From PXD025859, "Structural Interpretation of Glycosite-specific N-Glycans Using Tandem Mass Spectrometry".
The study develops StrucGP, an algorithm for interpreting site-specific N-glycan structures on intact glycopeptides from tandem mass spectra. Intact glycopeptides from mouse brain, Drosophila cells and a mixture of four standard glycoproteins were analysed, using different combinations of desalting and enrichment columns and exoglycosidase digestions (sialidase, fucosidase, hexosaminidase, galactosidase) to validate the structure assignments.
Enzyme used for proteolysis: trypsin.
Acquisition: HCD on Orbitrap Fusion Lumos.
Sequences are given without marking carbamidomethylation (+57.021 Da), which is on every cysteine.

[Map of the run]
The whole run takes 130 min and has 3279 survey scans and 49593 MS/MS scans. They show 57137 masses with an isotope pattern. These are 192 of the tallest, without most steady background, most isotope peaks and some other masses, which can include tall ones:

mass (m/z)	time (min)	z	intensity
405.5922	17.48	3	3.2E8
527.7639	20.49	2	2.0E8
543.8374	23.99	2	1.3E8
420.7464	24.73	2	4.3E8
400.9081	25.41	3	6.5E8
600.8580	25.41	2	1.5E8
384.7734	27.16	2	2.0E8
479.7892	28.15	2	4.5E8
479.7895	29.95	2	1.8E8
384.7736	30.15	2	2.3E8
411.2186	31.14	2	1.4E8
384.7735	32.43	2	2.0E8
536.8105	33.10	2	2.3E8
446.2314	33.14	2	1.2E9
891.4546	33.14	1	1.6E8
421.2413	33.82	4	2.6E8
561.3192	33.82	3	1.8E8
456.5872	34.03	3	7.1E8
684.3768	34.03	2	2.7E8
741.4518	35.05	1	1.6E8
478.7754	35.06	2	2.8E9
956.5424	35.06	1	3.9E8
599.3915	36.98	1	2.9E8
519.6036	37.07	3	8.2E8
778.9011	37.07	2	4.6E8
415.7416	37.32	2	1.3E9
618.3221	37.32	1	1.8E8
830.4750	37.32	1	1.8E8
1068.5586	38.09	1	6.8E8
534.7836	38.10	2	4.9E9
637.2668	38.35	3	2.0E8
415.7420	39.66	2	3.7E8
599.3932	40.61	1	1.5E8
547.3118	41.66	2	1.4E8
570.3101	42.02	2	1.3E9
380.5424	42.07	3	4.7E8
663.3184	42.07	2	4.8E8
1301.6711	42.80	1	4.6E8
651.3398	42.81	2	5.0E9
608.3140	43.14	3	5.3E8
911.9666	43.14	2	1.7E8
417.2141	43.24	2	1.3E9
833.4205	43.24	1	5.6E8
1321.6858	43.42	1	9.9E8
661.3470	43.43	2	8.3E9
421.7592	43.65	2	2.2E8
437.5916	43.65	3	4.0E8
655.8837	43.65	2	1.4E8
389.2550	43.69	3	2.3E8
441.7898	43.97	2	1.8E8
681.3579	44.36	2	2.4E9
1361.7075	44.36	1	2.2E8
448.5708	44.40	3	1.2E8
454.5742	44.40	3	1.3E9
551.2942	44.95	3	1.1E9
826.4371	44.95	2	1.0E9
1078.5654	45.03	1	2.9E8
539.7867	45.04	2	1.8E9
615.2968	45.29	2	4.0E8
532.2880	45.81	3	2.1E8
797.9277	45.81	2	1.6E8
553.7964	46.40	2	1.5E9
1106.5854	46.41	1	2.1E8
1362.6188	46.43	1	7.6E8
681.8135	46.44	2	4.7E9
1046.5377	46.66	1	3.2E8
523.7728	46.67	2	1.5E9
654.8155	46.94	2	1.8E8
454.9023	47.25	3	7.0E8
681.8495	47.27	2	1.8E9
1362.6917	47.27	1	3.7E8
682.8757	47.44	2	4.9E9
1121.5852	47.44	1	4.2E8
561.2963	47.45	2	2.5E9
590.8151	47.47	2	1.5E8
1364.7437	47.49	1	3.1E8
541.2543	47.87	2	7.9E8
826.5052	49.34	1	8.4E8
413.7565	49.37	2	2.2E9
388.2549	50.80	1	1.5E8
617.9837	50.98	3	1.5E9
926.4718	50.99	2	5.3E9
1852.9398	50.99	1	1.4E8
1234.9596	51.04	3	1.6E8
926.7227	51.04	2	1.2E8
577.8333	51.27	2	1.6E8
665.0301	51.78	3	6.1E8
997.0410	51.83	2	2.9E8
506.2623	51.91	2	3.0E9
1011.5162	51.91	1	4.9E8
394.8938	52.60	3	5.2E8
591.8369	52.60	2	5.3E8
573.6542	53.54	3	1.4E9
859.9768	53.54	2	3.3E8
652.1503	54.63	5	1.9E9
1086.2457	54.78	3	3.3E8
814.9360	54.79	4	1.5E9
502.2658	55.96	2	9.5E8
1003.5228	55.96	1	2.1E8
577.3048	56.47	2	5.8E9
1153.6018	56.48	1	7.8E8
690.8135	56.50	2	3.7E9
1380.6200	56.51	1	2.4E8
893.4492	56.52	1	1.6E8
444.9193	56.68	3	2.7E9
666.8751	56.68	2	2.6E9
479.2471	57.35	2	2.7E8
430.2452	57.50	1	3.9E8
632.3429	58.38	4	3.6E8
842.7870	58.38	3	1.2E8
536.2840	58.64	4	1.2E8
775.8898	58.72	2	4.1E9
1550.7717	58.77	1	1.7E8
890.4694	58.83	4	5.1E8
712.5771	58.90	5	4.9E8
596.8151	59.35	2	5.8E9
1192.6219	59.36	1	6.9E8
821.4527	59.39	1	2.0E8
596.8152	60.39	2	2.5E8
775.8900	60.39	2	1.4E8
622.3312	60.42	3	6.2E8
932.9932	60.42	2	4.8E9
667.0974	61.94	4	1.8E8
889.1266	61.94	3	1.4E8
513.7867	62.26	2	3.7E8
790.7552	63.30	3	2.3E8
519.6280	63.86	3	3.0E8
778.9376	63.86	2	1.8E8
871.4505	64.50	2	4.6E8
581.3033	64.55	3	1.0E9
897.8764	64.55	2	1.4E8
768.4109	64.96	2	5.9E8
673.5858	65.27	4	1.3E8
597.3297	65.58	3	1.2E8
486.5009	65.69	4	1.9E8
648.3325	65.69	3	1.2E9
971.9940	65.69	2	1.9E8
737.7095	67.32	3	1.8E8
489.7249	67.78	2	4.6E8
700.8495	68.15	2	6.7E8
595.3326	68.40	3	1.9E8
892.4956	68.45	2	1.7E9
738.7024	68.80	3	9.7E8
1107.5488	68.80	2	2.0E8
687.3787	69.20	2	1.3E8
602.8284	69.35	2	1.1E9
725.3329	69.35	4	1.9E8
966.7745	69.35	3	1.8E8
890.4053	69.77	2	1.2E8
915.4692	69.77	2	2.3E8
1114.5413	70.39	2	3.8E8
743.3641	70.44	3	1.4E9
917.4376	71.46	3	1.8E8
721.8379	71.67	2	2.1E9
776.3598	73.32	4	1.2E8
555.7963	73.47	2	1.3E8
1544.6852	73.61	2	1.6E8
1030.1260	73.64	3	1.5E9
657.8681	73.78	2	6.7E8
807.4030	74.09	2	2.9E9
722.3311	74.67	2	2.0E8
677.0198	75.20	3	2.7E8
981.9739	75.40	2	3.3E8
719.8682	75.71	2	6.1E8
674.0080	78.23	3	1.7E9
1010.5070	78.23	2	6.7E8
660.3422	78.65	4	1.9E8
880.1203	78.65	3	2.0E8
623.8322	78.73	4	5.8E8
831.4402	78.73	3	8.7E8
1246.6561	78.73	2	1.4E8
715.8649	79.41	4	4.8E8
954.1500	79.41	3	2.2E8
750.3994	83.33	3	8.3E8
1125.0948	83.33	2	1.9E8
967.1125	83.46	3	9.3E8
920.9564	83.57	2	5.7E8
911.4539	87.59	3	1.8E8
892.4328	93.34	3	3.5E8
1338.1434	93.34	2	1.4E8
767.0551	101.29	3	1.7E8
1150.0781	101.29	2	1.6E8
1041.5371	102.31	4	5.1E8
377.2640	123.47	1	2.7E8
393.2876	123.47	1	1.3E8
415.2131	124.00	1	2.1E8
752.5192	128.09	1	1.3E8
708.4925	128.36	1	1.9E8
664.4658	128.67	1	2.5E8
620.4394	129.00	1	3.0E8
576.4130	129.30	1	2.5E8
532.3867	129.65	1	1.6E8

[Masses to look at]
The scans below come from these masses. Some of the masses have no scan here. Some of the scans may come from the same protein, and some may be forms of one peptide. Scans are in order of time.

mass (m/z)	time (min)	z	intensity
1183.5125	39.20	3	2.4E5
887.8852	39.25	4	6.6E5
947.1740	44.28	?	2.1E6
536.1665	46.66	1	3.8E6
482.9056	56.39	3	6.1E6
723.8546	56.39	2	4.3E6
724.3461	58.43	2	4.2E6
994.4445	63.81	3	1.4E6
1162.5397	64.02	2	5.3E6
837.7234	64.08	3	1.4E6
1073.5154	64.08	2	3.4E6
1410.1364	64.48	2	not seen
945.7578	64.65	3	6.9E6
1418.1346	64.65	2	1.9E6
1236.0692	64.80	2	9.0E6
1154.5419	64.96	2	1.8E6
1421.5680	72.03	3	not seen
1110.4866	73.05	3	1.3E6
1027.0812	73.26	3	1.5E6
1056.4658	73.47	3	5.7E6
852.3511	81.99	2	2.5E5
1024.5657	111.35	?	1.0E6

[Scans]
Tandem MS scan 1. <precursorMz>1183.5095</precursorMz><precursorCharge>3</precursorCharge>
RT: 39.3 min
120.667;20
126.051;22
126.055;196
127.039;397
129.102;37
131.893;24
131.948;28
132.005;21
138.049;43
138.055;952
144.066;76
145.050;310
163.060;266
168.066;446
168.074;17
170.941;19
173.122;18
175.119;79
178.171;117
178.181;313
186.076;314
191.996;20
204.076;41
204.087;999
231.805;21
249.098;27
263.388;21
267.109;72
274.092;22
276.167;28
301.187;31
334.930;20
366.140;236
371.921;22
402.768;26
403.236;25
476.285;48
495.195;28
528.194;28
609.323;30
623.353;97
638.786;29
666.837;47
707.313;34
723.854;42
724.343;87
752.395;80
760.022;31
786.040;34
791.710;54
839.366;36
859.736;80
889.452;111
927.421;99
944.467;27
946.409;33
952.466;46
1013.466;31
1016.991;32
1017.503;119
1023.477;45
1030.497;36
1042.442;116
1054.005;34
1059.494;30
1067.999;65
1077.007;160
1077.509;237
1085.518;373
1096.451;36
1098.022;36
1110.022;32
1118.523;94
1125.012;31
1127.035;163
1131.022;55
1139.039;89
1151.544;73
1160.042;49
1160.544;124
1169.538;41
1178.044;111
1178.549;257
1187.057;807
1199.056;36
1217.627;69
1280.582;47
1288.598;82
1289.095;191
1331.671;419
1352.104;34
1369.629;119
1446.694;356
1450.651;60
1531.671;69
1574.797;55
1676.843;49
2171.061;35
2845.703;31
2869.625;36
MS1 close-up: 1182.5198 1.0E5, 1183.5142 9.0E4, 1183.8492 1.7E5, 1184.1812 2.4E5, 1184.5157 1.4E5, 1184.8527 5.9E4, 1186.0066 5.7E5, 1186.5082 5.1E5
Candidates, best first:
1. HEN(HexNAc2Hex6)NTKDNSIQHEFSLTR: 0.90
Fragment assignments: oxonium HexNAc fragment at 138.055 | oxonium HexNAc fragment at 144.066 | oxonium HexNAc-2H2O at 168.066 | y1 at 175.119 | oxonium HexNAc-H2O at 186.076 | oxonium HexNAc at 204.087 | b2-18 at 249.098 | b2 at 267.109 | y2 at 276.167 | oxonium HexHexNAc at 366.140 | y4 at 476.285 | b4 at 495.195 | oxonium Hex2HexNAc at 528.194 | y10^2 at 609.323 | y5 at 623.353 | b6-17 at 707.313 | y12^2 at 723.854 | b6 at 724.343 | y6 at 752.395 | Y1^3 at 791.710 | b7 at 839.366 | y7 at 889.452 | y16^2 at 952.466 | y17^2 at 1016.991 | y8 at 1017.503 | Y0^2 at 1085.518 | Y1^2 at 1187.057 | y10 at 1217.627 | Y2^2 at 1288.598 | Y2^2 isotope at 1289.095 | y11 at 1331.671 | Y3^2 at 1369.629 | y12 at 1446.694 | Y4^2 at 1450.651 | Y5^2 at 1531.671 | y13 at 1574.797

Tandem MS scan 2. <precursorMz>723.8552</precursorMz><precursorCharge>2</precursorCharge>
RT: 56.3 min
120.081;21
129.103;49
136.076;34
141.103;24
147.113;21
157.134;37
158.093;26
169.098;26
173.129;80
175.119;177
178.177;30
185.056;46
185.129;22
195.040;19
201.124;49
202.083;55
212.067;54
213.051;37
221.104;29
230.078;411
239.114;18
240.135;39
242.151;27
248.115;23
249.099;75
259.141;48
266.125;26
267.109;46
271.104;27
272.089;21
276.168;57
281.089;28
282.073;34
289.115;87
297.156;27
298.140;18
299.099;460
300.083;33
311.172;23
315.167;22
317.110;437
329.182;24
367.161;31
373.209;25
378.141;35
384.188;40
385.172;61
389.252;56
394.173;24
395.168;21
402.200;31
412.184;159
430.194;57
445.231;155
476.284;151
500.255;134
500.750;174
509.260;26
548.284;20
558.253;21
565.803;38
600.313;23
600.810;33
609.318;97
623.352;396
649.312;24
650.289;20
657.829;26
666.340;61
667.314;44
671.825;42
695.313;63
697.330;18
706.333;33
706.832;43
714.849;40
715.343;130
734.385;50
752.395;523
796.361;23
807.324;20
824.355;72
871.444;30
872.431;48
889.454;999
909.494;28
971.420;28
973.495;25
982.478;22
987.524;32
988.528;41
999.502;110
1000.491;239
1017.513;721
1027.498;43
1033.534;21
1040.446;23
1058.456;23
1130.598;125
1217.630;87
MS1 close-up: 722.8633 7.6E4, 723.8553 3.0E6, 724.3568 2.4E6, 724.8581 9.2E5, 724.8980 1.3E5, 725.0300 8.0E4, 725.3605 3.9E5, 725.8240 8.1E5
Candidates, best first:
1. DNSIQHEFSLTR: 0.99
Fragment assignments: imm. F at 120.081 | y1-17 at 158.093 | internal SI-28 at 173.129 | y1 at 175.119 | internal SI at 201.124 | a2 at 202.083 | b2-18 at 212.067 | b2-17 at 213.051 | b2 at 230.078 | internal HE-28 at 239.114 | internal IQ at 242.151 | internal HE-18 at 249.099 | y2-17 at 259.141 | internal QH at 266.125 | internal HE at 267.109 | y2 at 276.168 | a3 at 289.115 | internal NSI-18 at 297.156 | b3-18 at 299.099 | b3-17 at 300.083 | internal SIQ-18 at 311.172 | internal NSI at 315.167 | b3 at 317.110 | internal SIQ at 329.182 | y3 at 389.252 | internal QHE at 395.168 | a4 at 402.200 | b4-18 at 412.184 | b4 at 430.194 | y7^2 at 445.231 | y4 at 476.284 | y8-18^2 at 500.255 | y8-17^2 at 500.750 | y8^2 at 509.260 | b5 at 558.253 | y9^2 at 565.803 | y10-18^2 at 600.313 | y10-17^2 at 600.810 | y10^2 at 609.318 | y5 at 623.352 | y11-17^2 at 657.829 | y11^2 at 666.340 | a6 at 667.314 | b6 at 695.313 | parent-18^2 at 714.849 | parent-17^2 at 715.343 | y6-18 at 734.385 | y6 at 752.395 | a7 at 796.361 | b7-17 at 807.324 | b7 at 824.355 | y7-18 at 871.444 | y7-17 at 872.431 | y7 at 889.454 | b8 at 971.420 | y8-18 at 999.502 | y8-17 at 1000.491 | y8 at 1017.513 | b9-18 at 1040.446 | b9 at 1058.456 | y9 at 1130.598 | y10 at 1217.630

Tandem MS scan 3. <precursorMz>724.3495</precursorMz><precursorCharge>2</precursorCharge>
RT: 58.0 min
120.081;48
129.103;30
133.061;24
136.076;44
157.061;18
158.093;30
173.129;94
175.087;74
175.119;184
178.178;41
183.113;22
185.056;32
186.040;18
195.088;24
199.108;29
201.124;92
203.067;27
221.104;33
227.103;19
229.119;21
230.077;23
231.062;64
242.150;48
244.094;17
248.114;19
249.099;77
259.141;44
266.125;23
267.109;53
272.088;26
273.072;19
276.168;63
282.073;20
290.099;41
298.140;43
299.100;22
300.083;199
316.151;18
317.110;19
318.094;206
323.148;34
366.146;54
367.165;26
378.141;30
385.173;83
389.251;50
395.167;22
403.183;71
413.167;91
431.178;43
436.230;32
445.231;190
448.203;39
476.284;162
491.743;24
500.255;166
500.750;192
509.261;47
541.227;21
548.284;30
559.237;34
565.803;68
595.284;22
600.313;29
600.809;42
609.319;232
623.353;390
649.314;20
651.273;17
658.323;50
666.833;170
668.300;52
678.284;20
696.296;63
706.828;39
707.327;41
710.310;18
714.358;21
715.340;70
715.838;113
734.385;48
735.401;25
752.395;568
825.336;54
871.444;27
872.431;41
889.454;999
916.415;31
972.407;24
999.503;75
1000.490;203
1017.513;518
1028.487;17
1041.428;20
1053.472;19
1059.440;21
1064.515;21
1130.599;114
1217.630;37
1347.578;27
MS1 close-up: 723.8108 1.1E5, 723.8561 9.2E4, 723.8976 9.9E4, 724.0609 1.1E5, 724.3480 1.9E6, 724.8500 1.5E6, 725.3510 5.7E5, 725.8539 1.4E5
Compared with scan 2, the neutral mass is about 0.99 Da heavier. Recurring here: that scan's y7, y7^2, y8, y8^2, y9, y9^2, y10 and y10^2. Shifted by that mass: that scan's b2 to 231.062, b3 to 318.094, b4 to 431.178, b5 to 559.237, b6 to 696.296.
Candidates, best first:
1. DN(deam)SIQHEFSLTR: 0.99
Fragment assignments: imm. F at 120.081 | y1-17 at 158.093 | internal SI-28 at 173.129 | y1 at 175.119 | internal SI-18 at 183.113 | internal SI at 201.124 | a2 at 203.067 | b2 at 231.062 | internal IQ at 242.150 | internal HE-18 at 249.099 | y2-17 at 259.141 | internal QH at 266.125 | internal HE at 267.109 | y2 at 276.168 | a3 at 290.099 | internal N(deam)SI-18 at 298.140 | b3-18 at 300.083 | internal N(deam)SI at 316.151 | b3 at 318.094 | y3 at 389.251 | internal QHE at 395.167 | a4 at 403.183 | b4 at 431.178 | y7-18^2 at 436.230 | y7^2 at 445.231 | y4 at 476.284 | y8-18^2 at 500.255 | y8-17^2 at 500.750 | y8^2 at 509.261 | b5-18 at 541.227 | b5 at 559.237 | y9^2 at 565.803 | y10-18^2 at 600.313 | y10-17^2 at 600.809 | y10^2 at 609.319 | y5 at 623.353 | y11-17^2 at 658.323 | y11^2 at 666.833 | a6 at 668.300 | b6-18 at 678.284 | b6 at 696.296 | parent-18^2 at 715.340 | parent-17^2 at 715.838 | y6-18 at 734.385 | y6 at 752.395 | b7 at 825.336 | y7-18 at 871.444 | y7-17 at 872.431 | y7 at 889.454 | b8 at 972.407 | y8-18 at 999.503 | y8-17 at 1000.490 | y8 at 1017.513 | b9-18 at 1041.428 | b9 at 1059.440 | y9 at 1130.599 | y10 at 1217.630

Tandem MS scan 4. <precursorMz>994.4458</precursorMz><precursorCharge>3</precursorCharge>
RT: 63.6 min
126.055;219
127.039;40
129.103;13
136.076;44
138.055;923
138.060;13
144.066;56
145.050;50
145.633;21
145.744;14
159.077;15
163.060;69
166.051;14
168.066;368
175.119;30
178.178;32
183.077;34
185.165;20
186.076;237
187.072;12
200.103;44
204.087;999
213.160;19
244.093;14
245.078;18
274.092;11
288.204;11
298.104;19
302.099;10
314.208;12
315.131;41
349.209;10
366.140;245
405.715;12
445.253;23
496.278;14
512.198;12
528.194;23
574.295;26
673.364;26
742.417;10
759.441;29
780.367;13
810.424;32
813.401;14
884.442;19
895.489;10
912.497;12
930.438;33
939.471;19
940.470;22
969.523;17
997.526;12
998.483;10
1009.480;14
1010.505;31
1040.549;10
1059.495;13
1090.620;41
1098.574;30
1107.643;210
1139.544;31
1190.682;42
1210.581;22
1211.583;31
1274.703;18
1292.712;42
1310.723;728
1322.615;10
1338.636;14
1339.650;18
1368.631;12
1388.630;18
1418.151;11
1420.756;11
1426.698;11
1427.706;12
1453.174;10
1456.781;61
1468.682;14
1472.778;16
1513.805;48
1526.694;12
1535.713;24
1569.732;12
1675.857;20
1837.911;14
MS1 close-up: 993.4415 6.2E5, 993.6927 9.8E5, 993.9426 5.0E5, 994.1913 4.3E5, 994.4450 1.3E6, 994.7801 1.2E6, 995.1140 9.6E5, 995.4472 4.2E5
Candidates, best first:
1. VLTLANFTTK, glycosylated (about 1874 Da of glycan, composition uncertain): 0.90
Fragment assignments: y1-18 at 129.103 | oxonium HexNAc fragment at 138.055 | oxonium HexNAc fragment at 144.066 | oxonium HexNAc-2H2O at 168.066 | a2 at 185.165 | oxonium HexNAc-H2O at 186.076 | oxonium HexNAc at 204.087 | b2 at 213.160 | b3 at 314.208 | y3 at 349.209 | oxonium HexHexNAc at 366.140 | y4 at 496.278 | oxonium HexHexNAcFuc at 512.198 | oxonium Hex2HexNAc at 528.194 | b7-17 at 742.417 | b7 at 759.441 | y8 at 895.489 | Y0 at 1107.643 | Y1 at 1310.723 | Y1+Fuc at 1456.781 | Y2 at 1513.805 | Y3 at 1675.857 | Y4 at 1837.911

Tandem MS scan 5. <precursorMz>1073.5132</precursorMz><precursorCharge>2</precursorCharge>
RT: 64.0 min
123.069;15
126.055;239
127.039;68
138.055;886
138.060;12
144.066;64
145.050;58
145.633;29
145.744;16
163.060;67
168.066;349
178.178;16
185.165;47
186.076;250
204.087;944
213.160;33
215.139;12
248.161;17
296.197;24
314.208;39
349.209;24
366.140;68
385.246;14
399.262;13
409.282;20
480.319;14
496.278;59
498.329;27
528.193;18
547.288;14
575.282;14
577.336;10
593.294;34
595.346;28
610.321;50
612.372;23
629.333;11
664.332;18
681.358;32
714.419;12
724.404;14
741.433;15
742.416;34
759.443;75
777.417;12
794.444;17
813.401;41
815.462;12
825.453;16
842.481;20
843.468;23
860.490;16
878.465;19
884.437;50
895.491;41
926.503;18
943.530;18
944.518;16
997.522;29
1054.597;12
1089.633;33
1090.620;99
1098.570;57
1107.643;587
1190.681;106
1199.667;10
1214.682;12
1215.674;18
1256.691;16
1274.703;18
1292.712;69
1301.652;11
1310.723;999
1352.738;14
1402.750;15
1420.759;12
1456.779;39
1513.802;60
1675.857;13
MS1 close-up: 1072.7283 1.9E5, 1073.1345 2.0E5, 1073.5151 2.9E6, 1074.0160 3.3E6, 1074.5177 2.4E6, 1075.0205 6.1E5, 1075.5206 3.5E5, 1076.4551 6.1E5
Candidates, best first:
1. VLTLAN(HexNAc2Hex3Fuc1)FTTK: 0.90
Fragment assignments: oxonium HexNAc fragment at 138.055 | oxonium HexNAc fragment at 144.066 | oxonium HexNAc-2H2O at 168.066 | a2 at 185.165 | oxonium HexNAc-H2O at 186.076 | oxonium HexNAc at 204.087 | b2 at 213.160 | internal LT at 215.139 | y2 at 248.161 | b3-18 at 296.197 | b3 at 314.208 | y3 at 349.209 | oxonium HexHexNAc at 366.140 | internal LTLA at 399.262 | b4-18 at 409.282 | b5-18 at 480.319 | y4 at 496.278 | b5 at 498.329 | oxonium Hex2HexNAc at 528.193 | y5-17 at 593.294 | b6-17 at 595.346 | y5 at 610.321 | b6 at 612.372 | y6-17 at 664.332 | y6 at 681.358 | b7-18 at 741.433 | b7-17 at 742.416 | b7 at 759.443 | y7-17 at 777.417 | y7 at 794.444 | b8-18 at 842.481 | b8-17 at 843.468 | b8 at 860.490 | y8-17 at 878.465 | y8 at 895.491 | b9-18 at 943.530 | b9-17 at 944.518 | Y0 at 1107.643 | Y1 at 1310.723 | Y1+Fuc at 1456.779 | Y2 at 1513.802 | Y3 at 1675.857

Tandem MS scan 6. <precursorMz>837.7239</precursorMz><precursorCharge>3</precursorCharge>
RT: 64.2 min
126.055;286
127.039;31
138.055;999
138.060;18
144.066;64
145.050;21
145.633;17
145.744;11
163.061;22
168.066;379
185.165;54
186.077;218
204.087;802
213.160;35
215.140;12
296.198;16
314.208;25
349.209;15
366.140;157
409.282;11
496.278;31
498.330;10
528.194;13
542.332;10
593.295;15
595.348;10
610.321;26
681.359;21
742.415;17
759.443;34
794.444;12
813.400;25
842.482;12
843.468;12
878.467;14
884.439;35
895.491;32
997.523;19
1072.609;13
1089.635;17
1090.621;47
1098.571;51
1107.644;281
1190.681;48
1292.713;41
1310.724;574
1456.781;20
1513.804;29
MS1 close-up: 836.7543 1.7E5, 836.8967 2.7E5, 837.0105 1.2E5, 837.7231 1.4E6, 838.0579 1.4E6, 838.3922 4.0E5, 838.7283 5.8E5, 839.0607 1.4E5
Candidates, best first:
1. VLTLAN(HexNAc3Hex4Fuc1)FTTK: 0.90
Fragment assignments: oxonium HexNAc fragment at 138.055 | oxonium HexNAc fragment at 144.066 | oxonium HexNAc-2H2O at 168.066 | a2 at 185.165 | oxonium HexNAc-H2O at 186.077 | oxonium HexNAc at 204.087 | b2 at 213.160 | internal LT at 215.140 | b3-18 at 296.198 | b3 at 314.208 | y3 at 349.209 | oxonium HexHexNAc at 366.140 | b4-18 at 409.282 | y4 at 496.278 | b5 at 498.330 | oxonium Hex2HexNAc at 528.194 | y5-17 at 593.295 | b6-17 at 595.348 | y5 at 610.321 | y6 at 681.359 | b7-17 at 742.415 | b7 at 759.443 | y7 at 794.444 | b8-18 at 842.482 | b8-17 at 843.468 | y8-17 at 878.467 | y8 at 895.491 | Y0 at 1107.644 | Y1 at 1310.724 | Y1+Fuc at 1456.781 | Y2 at 1513.804

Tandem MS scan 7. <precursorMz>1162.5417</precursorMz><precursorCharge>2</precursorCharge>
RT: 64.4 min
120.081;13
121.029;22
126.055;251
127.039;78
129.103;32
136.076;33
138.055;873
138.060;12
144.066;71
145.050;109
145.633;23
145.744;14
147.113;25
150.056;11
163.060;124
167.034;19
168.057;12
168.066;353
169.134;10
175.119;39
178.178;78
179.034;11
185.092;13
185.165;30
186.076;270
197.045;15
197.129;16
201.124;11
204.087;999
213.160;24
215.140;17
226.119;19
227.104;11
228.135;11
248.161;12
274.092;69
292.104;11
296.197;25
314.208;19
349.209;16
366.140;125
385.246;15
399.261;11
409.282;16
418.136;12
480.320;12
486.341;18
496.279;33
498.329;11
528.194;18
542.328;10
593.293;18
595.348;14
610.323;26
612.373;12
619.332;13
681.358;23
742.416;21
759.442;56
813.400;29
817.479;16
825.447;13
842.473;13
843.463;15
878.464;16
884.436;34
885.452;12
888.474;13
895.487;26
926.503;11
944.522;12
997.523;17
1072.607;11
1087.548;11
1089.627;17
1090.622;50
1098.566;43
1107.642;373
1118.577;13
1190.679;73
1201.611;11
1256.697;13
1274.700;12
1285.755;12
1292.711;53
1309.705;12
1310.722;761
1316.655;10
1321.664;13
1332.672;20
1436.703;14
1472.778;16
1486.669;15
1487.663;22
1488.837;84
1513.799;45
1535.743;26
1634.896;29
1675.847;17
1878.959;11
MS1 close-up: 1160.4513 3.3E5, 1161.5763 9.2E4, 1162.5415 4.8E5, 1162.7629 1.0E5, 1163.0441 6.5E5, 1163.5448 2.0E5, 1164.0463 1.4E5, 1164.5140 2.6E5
Candidates, best first:
1. VLTLANFTTK with an N-glycan of about 1216 Da, composition not settled: 0.90
Fragment assignments: imm. F at 120.081 | y1-18 at 129.103 | oxonium HexNAc fragment at 138.055 | oxonium HexNAc fragment at 144.066 | y1 at 147.113 | oxonium HexNAc-2H2O at 168.066 | a2 at 185.165 | oxonium HexNAc-H2O at 186.076 | internal LT-18 at 197.129 | oxonium HexNAc at 204.087 | b2 at 213.160 | internal LT at 215.140 | y2 at 248.161 | b3-18 at 296.197 | b3 at 314.208 | y3 at 349.209 | oxonium HexHexNAc at 366.140 | internal LTLA at 399.261 | b4-18 at 409.282 | b5-18 at 480.320 | y4 at 496.279 | b5 at 498.329 | oxonium Hex2HexNAc at 528.194 | y5-17 at 593.293 | b6-17 at 595.348 | y5 at 610.323 | b6 at 612.373 | y6 at 681.358 | b7-17 at 742.416 | b7 at 759.442 | b8-18 at 842.473 | b8-17 at 843.463 | y8-17 at 878.464 | y8 at 895.487 | Y0 at 1107.642 | Y1 at 1310.722 | Y2 at 1513.799 | Y3 at 1675.847

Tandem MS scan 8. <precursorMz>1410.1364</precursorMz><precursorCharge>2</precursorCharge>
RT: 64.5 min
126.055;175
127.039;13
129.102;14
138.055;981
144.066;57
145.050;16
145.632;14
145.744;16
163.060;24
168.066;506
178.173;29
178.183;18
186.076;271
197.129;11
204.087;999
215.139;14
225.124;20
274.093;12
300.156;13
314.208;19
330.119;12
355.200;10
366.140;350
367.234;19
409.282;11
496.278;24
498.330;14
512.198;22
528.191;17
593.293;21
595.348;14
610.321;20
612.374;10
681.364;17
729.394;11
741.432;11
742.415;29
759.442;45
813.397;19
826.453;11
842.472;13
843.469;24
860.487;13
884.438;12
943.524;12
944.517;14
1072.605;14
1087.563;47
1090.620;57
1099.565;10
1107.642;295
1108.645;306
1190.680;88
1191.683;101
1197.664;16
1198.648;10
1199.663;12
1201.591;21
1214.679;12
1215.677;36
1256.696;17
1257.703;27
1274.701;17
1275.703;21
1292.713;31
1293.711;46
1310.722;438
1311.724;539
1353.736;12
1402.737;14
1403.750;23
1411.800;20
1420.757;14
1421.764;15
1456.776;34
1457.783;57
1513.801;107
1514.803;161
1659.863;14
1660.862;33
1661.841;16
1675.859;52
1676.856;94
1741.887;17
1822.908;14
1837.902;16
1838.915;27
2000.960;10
Candidates, best first:
1. VLTLANFTTK with an N-glycan of about 1712 Da, composition not settled: 0.90
Fragment assignments: y1-18 at 129.102 | oxonium HexNAc fragment at 138.055 | oxonium HexNAc fragment at 144.066 | oxonium HexNAc-2H2O at 168.066 | oxonium HexNAc-H2O at 186.076 | internal LT-18 at 197.129 | oxonium HexNAc at 204.087 | internal LT at 215.139 | b3 at 314.208 | oxonium HexHexNAc at 366.140 | b4-18 at 409.282 | y4 at 496.278 | b5 at 498.330 | oxonium HexHexNAcFuc at 512.198 | oxonium Hex2HexNAc at 528.191 | y5-17 at 593.293 | b6-17 at 595.348 | y5 at 610.321 | b6 at 612.374 | y6 at 681.364 | b7-18 at 741.432 | b7-17 at 742.415 | b7 at 759.442 | b8-18 at 842.472 | b8-17 at 843.469 | b8 at 860.487 | b9-18 at 943.524 | b9-17 at 944.517 | Y0 at 1107.642 | Y0 isotope at 1108.645 | Y1 at 1310.722 | Y1 isotope at 1311.724 | Y1+Fuc at 1456.776 | Y1+Fuc isotope at 1457.783 | Y2 at 1513.801 | Y2 isotope at 1514.803 | Y2+Fuc at 1659.863 | Y3 at 1675.859 | Y3 isotope at 1676.856 | Y4 at 1837.902 | Y4 isotope at 1838.915

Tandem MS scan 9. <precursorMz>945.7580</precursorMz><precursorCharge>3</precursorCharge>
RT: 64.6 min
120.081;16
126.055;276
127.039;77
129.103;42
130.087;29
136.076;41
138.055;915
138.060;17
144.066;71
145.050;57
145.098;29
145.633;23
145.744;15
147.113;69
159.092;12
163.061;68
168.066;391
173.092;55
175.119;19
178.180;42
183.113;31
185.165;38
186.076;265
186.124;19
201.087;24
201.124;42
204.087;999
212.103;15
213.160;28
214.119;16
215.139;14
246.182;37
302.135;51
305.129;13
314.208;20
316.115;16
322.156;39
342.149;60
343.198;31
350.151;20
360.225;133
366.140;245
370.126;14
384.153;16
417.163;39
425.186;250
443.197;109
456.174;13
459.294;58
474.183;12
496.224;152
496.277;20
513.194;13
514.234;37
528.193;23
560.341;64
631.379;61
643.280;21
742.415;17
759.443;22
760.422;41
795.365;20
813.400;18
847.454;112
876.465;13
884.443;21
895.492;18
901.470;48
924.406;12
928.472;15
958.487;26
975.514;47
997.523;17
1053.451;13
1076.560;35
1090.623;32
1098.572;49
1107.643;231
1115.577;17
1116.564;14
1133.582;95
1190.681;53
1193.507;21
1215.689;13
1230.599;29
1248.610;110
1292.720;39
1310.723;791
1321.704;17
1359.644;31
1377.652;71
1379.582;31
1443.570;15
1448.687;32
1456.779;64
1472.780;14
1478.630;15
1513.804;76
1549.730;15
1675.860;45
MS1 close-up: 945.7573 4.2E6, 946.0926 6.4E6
Candidates, best first:
1. VLTLAN(HexNAc3Hex6Fuc1)FTTK: 0.90
Fragment assignments: imm. F at 120.081 | y1-18 at 129.103 | y1-17 at 130.087 | oxonium HexNAc fragment at 138.055 | oxonium HexNAc fragment at 144.066 | y1 at 147.113 | oxonium HexNAc-2H2O at 168.066 | a2 at 185.165 | oxonium HexNAc-H2O at 186.076 | oxonium HexNAc at 204.087 | b2 at 213.160 | internal LT at 215.139 | b3 at 314.208 | oxonium HexHexNAc at 366.140 | y4 at 496.277 | oxonium Hex2HexNAc at 528.193 | b7-17 at 742.415 | b7 at 759.443 | y8 at 895.492 | Y0 at 1107.643 | Y1 at 1310.723 | Y1+Fuc at 1456.779 | Y2 at 1513.804 | Y3 at 1675.860

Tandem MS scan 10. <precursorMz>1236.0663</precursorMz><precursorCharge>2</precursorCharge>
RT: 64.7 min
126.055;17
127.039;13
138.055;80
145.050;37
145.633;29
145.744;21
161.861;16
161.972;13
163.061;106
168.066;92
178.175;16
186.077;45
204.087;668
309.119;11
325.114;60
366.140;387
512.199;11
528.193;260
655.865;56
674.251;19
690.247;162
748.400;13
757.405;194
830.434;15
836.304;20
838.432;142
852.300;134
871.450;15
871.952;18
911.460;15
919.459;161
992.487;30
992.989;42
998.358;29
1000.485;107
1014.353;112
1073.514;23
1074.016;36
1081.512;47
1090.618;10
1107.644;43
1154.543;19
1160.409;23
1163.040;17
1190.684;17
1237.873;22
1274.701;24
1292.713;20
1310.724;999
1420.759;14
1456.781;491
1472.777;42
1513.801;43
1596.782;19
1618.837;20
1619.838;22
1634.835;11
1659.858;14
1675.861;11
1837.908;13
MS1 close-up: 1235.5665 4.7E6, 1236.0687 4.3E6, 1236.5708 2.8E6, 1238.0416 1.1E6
Candidates, best first: no confident match

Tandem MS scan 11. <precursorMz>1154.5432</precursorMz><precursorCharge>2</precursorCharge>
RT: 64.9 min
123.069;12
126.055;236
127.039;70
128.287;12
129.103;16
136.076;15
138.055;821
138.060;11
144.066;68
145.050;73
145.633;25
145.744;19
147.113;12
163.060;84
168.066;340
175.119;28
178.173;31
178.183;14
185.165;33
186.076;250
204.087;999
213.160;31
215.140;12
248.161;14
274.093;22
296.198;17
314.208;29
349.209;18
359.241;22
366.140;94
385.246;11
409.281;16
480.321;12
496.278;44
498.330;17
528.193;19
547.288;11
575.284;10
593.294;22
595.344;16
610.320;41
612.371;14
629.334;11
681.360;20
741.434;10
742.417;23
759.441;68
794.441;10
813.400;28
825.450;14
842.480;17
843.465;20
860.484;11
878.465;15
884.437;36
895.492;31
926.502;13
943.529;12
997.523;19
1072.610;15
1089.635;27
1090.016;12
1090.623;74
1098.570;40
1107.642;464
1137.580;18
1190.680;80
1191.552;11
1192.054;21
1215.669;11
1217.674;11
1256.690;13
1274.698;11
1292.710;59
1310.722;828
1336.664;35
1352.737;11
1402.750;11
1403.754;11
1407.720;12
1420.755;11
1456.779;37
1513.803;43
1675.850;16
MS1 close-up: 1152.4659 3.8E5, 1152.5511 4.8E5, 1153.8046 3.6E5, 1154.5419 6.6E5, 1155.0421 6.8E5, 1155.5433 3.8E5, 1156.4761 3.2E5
Candidates, best first:
1. VLTLAN(HexNAc2Hex4Fuc1)FTTK: 0.90
Fragment assignments: y1-18 at 129.103 | oxonium HexNAc fragment at 138.055 | oxonium HexNAc fragment at 144.066 | y1 at 147.113 | oxonium HexNAc-2H2O at 168.066 | a2 at 185.165 | oxonium HexNAc-H2O at 186.076 | oxonium HexNAc at 204.087 | b2 at 213.160 | internal LT at 215.140 | y2 at 248.161 | b3-18 at 296.198 | b3 at 314.208 | y3 at 349.209 | oxonium HexHexNAc at 366.140 | b4-18 at 409.281 | b5-18 at 480.321 | y4 at 496.278 | b5 at 498.330 | oxonium Hex2HexNAc at 528.193 | y5-17 at 593.294 | b6-17 at 595.344 | y5 at 610.320 | b6 at 612.371 | y6 at 681.360 | b7-18 at 741.434 | b7-17 at 742.417 | b7 at 759.441 | y7 at 794.441 | b8-18 at 842.480 | b8-17 at 843.465 | b8 at 860.484 | y8-17 at 878.465 | y8 at 895.492 | b9-18 at 943.529 | Y0 at 1107.642 | Y1 at 1310.722 | Y1+Fuc at 1456.779 | Y2 at 1513.803 | Y3 at 1675.850

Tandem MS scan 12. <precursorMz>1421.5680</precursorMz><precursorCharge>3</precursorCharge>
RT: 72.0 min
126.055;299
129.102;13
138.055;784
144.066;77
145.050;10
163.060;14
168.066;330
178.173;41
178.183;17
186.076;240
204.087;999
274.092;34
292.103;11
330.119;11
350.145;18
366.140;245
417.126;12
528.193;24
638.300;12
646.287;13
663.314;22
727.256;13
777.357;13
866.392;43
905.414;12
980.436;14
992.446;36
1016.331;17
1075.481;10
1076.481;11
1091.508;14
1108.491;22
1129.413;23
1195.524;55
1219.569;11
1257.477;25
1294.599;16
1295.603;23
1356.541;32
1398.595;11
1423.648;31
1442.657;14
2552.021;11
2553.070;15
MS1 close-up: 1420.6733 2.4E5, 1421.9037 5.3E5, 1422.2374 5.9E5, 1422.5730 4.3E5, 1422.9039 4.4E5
Candidates, best first: unassigned

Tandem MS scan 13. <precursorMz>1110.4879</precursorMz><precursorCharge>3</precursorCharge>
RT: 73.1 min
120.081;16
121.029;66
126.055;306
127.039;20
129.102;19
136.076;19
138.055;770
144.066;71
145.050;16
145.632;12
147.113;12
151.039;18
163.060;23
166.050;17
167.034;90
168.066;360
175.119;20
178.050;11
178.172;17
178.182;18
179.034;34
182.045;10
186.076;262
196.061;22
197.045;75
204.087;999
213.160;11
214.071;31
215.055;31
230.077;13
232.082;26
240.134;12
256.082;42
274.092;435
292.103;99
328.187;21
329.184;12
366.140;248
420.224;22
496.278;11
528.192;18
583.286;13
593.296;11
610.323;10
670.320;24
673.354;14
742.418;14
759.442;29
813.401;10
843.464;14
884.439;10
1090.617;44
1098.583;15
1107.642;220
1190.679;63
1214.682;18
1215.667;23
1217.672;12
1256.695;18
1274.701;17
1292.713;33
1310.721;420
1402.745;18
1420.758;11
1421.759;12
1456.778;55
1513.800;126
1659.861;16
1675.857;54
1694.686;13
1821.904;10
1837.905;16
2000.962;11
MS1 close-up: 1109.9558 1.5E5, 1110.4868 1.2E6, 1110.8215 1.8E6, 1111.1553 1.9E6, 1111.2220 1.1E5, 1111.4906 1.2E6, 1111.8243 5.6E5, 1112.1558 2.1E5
Candidates, best first:
1. VLTLAN(HexNAc4Hex6Fuc1NeuAc1)FTTK: 0.90
Fragment assignments: imm. F at 120.081 | y1-18 at 129.102 | oxonium HexNAc fragment at 138.055 | oxonium HexNAc fragment at 144.066 | y1 at 147.113 | oxonium HexNAc-2H2O at 168.066 | oxonium HexNAc-H2O at 186.076 | oxonium HexNAc at 204.087 | b2 at 213.160 | oxonium NeuAc-H2O at 274.092 | oxonium NeuAc at 292.103 | oxonium HexHexNAc at 366.140 | y4 at 496.278 | oxonium Hex2HexNAc at 528.192 | y5-17 at 593.296 | y5 at 610.323 | b7-17 at 742.418 | b7 at 759.442 | b8-17 at 843.464 | Y0 at 1107.642 | Y1 at 1310.721 | Y1+Fuc at 1456.778 | Y2 at 1513.800 | Y2+Fuc at 1659.861 | Y3 at 1675.857 | Y4 at 1837.905

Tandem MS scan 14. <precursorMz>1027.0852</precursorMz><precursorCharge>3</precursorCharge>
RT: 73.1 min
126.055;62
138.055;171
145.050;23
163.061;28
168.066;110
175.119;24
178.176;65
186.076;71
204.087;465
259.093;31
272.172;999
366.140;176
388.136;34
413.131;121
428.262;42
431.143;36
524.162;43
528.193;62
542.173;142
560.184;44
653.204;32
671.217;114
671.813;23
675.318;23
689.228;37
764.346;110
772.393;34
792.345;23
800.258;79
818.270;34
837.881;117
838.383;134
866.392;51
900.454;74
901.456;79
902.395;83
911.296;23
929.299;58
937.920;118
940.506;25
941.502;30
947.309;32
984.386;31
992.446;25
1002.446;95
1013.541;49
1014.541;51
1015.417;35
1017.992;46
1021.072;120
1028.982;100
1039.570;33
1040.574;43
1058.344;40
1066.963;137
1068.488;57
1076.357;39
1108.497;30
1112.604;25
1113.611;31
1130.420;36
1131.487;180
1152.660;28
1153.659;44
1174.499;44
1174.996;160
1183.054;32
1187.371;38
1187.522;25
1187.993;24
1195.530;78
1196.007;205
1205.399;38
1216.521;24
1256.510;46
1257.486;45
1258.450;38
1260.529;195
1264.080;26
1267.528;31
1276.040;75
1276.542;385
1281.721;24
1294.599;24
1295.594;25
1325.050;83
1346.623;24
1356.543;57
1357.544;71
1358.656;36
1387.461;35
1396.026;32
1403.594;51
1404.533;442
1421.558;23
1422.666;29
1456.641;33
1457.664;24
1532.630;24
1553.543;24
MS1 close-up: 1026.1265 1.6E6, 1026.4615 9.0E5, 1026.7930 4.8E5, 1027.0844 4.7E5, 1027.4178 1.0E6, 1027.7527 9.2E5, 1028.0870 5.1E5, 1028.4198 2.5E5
Candidates, best first: no reliable match

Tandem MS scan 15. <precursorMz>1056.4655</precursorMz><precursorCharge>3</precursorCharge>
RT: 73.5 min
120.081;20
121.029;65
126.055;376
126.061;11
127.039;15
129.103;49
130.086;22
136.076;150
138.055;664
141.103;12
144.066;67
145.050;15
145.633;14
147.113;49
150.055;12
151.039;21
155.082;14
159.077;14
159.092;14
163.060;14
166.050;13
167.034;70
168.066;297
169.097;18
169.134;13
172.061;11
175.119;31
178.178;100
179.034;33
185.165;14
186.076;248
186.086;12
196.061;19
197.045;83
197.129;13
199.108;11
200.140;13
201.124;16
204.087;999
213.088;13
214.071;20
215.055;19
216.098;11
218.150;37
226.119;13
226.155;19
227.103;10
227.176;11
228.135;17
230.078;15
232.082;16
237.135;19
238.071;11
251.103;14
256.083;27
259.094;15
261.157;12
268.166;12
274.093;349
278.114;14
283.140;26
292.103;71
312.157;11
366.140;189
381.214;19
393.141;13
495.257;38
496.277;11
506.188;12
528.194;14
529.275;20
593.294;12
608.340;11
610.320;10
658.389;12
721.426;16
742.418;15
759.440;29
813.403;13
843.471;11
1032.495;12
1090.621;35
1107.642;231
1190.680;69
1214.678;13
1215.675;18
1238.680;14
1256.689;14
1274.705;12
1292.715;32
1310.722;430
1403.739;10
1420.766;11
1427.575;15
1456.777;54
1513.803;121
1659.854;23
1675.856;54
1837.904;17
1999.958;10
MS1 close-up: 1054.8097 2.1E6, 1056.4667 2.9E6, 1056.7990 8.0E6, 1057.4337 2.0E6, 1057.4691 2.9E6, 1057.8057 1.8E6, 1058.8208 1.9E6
Candidates, best first:
1. VLTLAN(HexNAc4Hex5Fuc1NeuAc1)FTTK: 0.90
Fragment assignments: imm. F at 120.081 | y1-18 at 129.103 | y1-17 at 130.086 | oxonium HexNAc fragment at 138.055 | oxonium HexNAc fragment at 144.066 | y1 at 147.113 | oxonium HexNAc-2H2O at 168.066 | a2 at 185.165 | oxonium HexNAc-H2O at 186.076 | internal AN at 186.086 | oxonium HexNAc at 204.087 | oxonium NeuAc-H2O at 274.093 | oxonium NeuAc at 292.103 | oxonium HexHexNAc at 366.140 | y4 at 496.277 | oxonium Hex2HexNAc at 528.194 | y5-17 at 593.294 | y5 at 610.320 | b7-17 at 742.418 | b7 at 759.440 | b8-17 at 843.471 | Y0 at 1107.642 | Y1 at 1310.722 | Y1+Fuc at 1456.777 | Y2 at 1513.803 | Y2+Fuc at 1659.854 | Y3 at 1675.856 | Y4 at 1837.904 | Y5 at 1999.958

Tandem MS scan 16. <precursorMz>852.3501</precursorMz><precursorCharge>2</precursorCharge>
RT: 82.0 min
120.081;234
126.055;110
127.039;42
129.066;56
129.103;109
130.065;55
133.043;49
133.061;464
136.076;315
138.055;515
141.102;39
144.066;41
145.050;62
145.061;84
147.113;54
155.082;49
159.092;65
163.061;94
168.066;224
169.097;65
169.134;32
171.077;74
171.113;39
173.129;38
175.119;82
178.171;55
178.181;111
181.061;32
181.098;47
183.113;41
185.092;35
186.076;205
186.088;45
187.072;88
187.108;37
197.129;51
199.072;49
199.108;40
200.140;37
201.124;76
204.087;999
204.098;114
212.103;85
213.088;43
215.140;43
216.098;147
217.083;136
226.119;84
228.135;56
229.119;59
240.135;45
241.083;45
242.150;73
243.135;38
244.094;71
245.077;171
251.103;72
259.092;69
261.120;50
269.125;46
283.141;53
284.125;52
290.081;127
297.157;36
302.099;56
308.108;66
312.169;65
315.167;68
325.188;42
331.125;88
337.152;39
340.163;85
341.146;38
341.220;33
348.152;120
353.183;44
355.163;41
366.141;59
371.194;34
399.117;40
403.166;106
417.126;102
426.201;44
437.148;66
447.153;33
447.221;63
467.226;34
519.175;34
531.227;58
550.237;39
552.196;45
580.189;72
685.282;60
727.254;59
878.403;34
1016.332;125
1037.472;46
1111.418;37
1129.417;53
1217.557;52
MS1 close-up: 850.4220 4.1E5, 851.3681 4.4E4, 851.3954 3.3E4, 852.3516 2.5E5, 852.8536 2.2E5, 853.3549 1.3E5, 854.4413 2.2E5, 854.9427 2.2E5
Candidates, best first:
1. DEGDYFCELQVSGAN: 0.99
Fragment assignments: imm. F at 120.081 | imm. C(cam) at 133.043 | y1 at 133.061 | imm. Y at 136.076 | y2-18 at 186.088 | y2-17 at 187.072 | y2 at 204.098 | internal SGA at 216.098 | a2 at 217.083 | y3-17 at 244.094 | b2 at 245.077 | y3 at 261.120 | internal QVS-18 at 297.157 | b3 at 302.099 | internal QVS at 315.167 | y4-17 at 331.125 | internal LQV at 341.220 | y4 at 348.152 | internal ELQ-18 at 353.183 | internal ELQ at 371.194 | b4-18 at 399.117 | internal CEL at 403.166 | b4 at 417.126 | internal FCE at 437.148 | y5 at 447.221 | internal CELQ at 531.227 | internal FCEL at 550.237 | a5 at 552.196 | b5 at 580.189 | b6 at 727.254 | b8 at 1016.332 | b9 at 1129.417

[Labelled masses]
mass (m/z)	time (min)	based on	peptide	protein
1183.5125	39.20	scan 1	HEN(HexNAc2Hex6)NTKDNSIQHEFSLTR	Thy1
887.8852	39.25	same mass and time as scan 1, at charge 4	HEN(HexNAc2Hex6)NTKDNSIQHEFSLTR	Thy1
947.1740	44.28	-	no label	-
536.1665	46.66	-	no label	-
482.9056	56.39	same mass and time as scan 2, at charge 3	DNSIQHEFSLTR	Thy1
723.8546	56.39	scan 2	DNSIQHEFSLTR	Thy1
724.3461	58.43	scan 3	DN(deam)SIQHEFSLTR	Thy1
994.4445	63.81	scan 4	VLTLANFTTK plus an N-glycan near 1874 Da; its composition is open	Thy1
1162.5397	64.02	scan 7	VLTLANFTTK with an N-glycan of about 1216 Da, composition not settled	Thy1
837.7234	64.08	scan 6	VLTLAN(HexNAc3Hex4Fuc1)FTTK	Thy1
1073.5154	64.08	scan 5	VLTLAN(HexNAc2Hex3Fuc1)FTTK	Thy1
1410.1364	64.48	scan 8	VLTLANFTTK with an N-glycan of about 1712 Da, composition not settled	Thy1
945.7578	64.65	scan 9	VLTLAN(HexNAc3Hex6Fuc1)FTTK	Thy1
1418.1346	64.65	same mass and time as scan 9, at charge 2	VLTLAN(HexNAc3Hex6Fuc1)FTTK	Thy1
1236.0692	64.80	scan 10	no label	-
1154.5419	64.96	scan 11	VLTLAN(HexNAc2Hex4Fuc1)FTTK	Thy1
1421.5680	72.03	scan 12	no label	-
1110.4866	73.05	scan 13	VLTLAN(HexNAc4Hex6Fuc1NeuAc1)FTTK	Thy1
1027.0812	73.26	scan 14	no label	-
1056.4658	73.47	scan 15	VLTLAN(HexNAc4Hex5Fuc1NeuAc1)FTTK	Thy1
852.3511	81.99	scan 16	DEGDYFCELQVSGAN	Thy1
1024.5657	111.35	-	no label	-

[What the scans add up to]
- Scans 1, 2, 3, 4, 5, 6, 7, 8, 9, 11, 13, 15 and 16: 4 peptides of Thy-1 membrane glycoprotein (Thy1, P01831). These scans cover residues 40-57 and 89-113 of its 162 residues.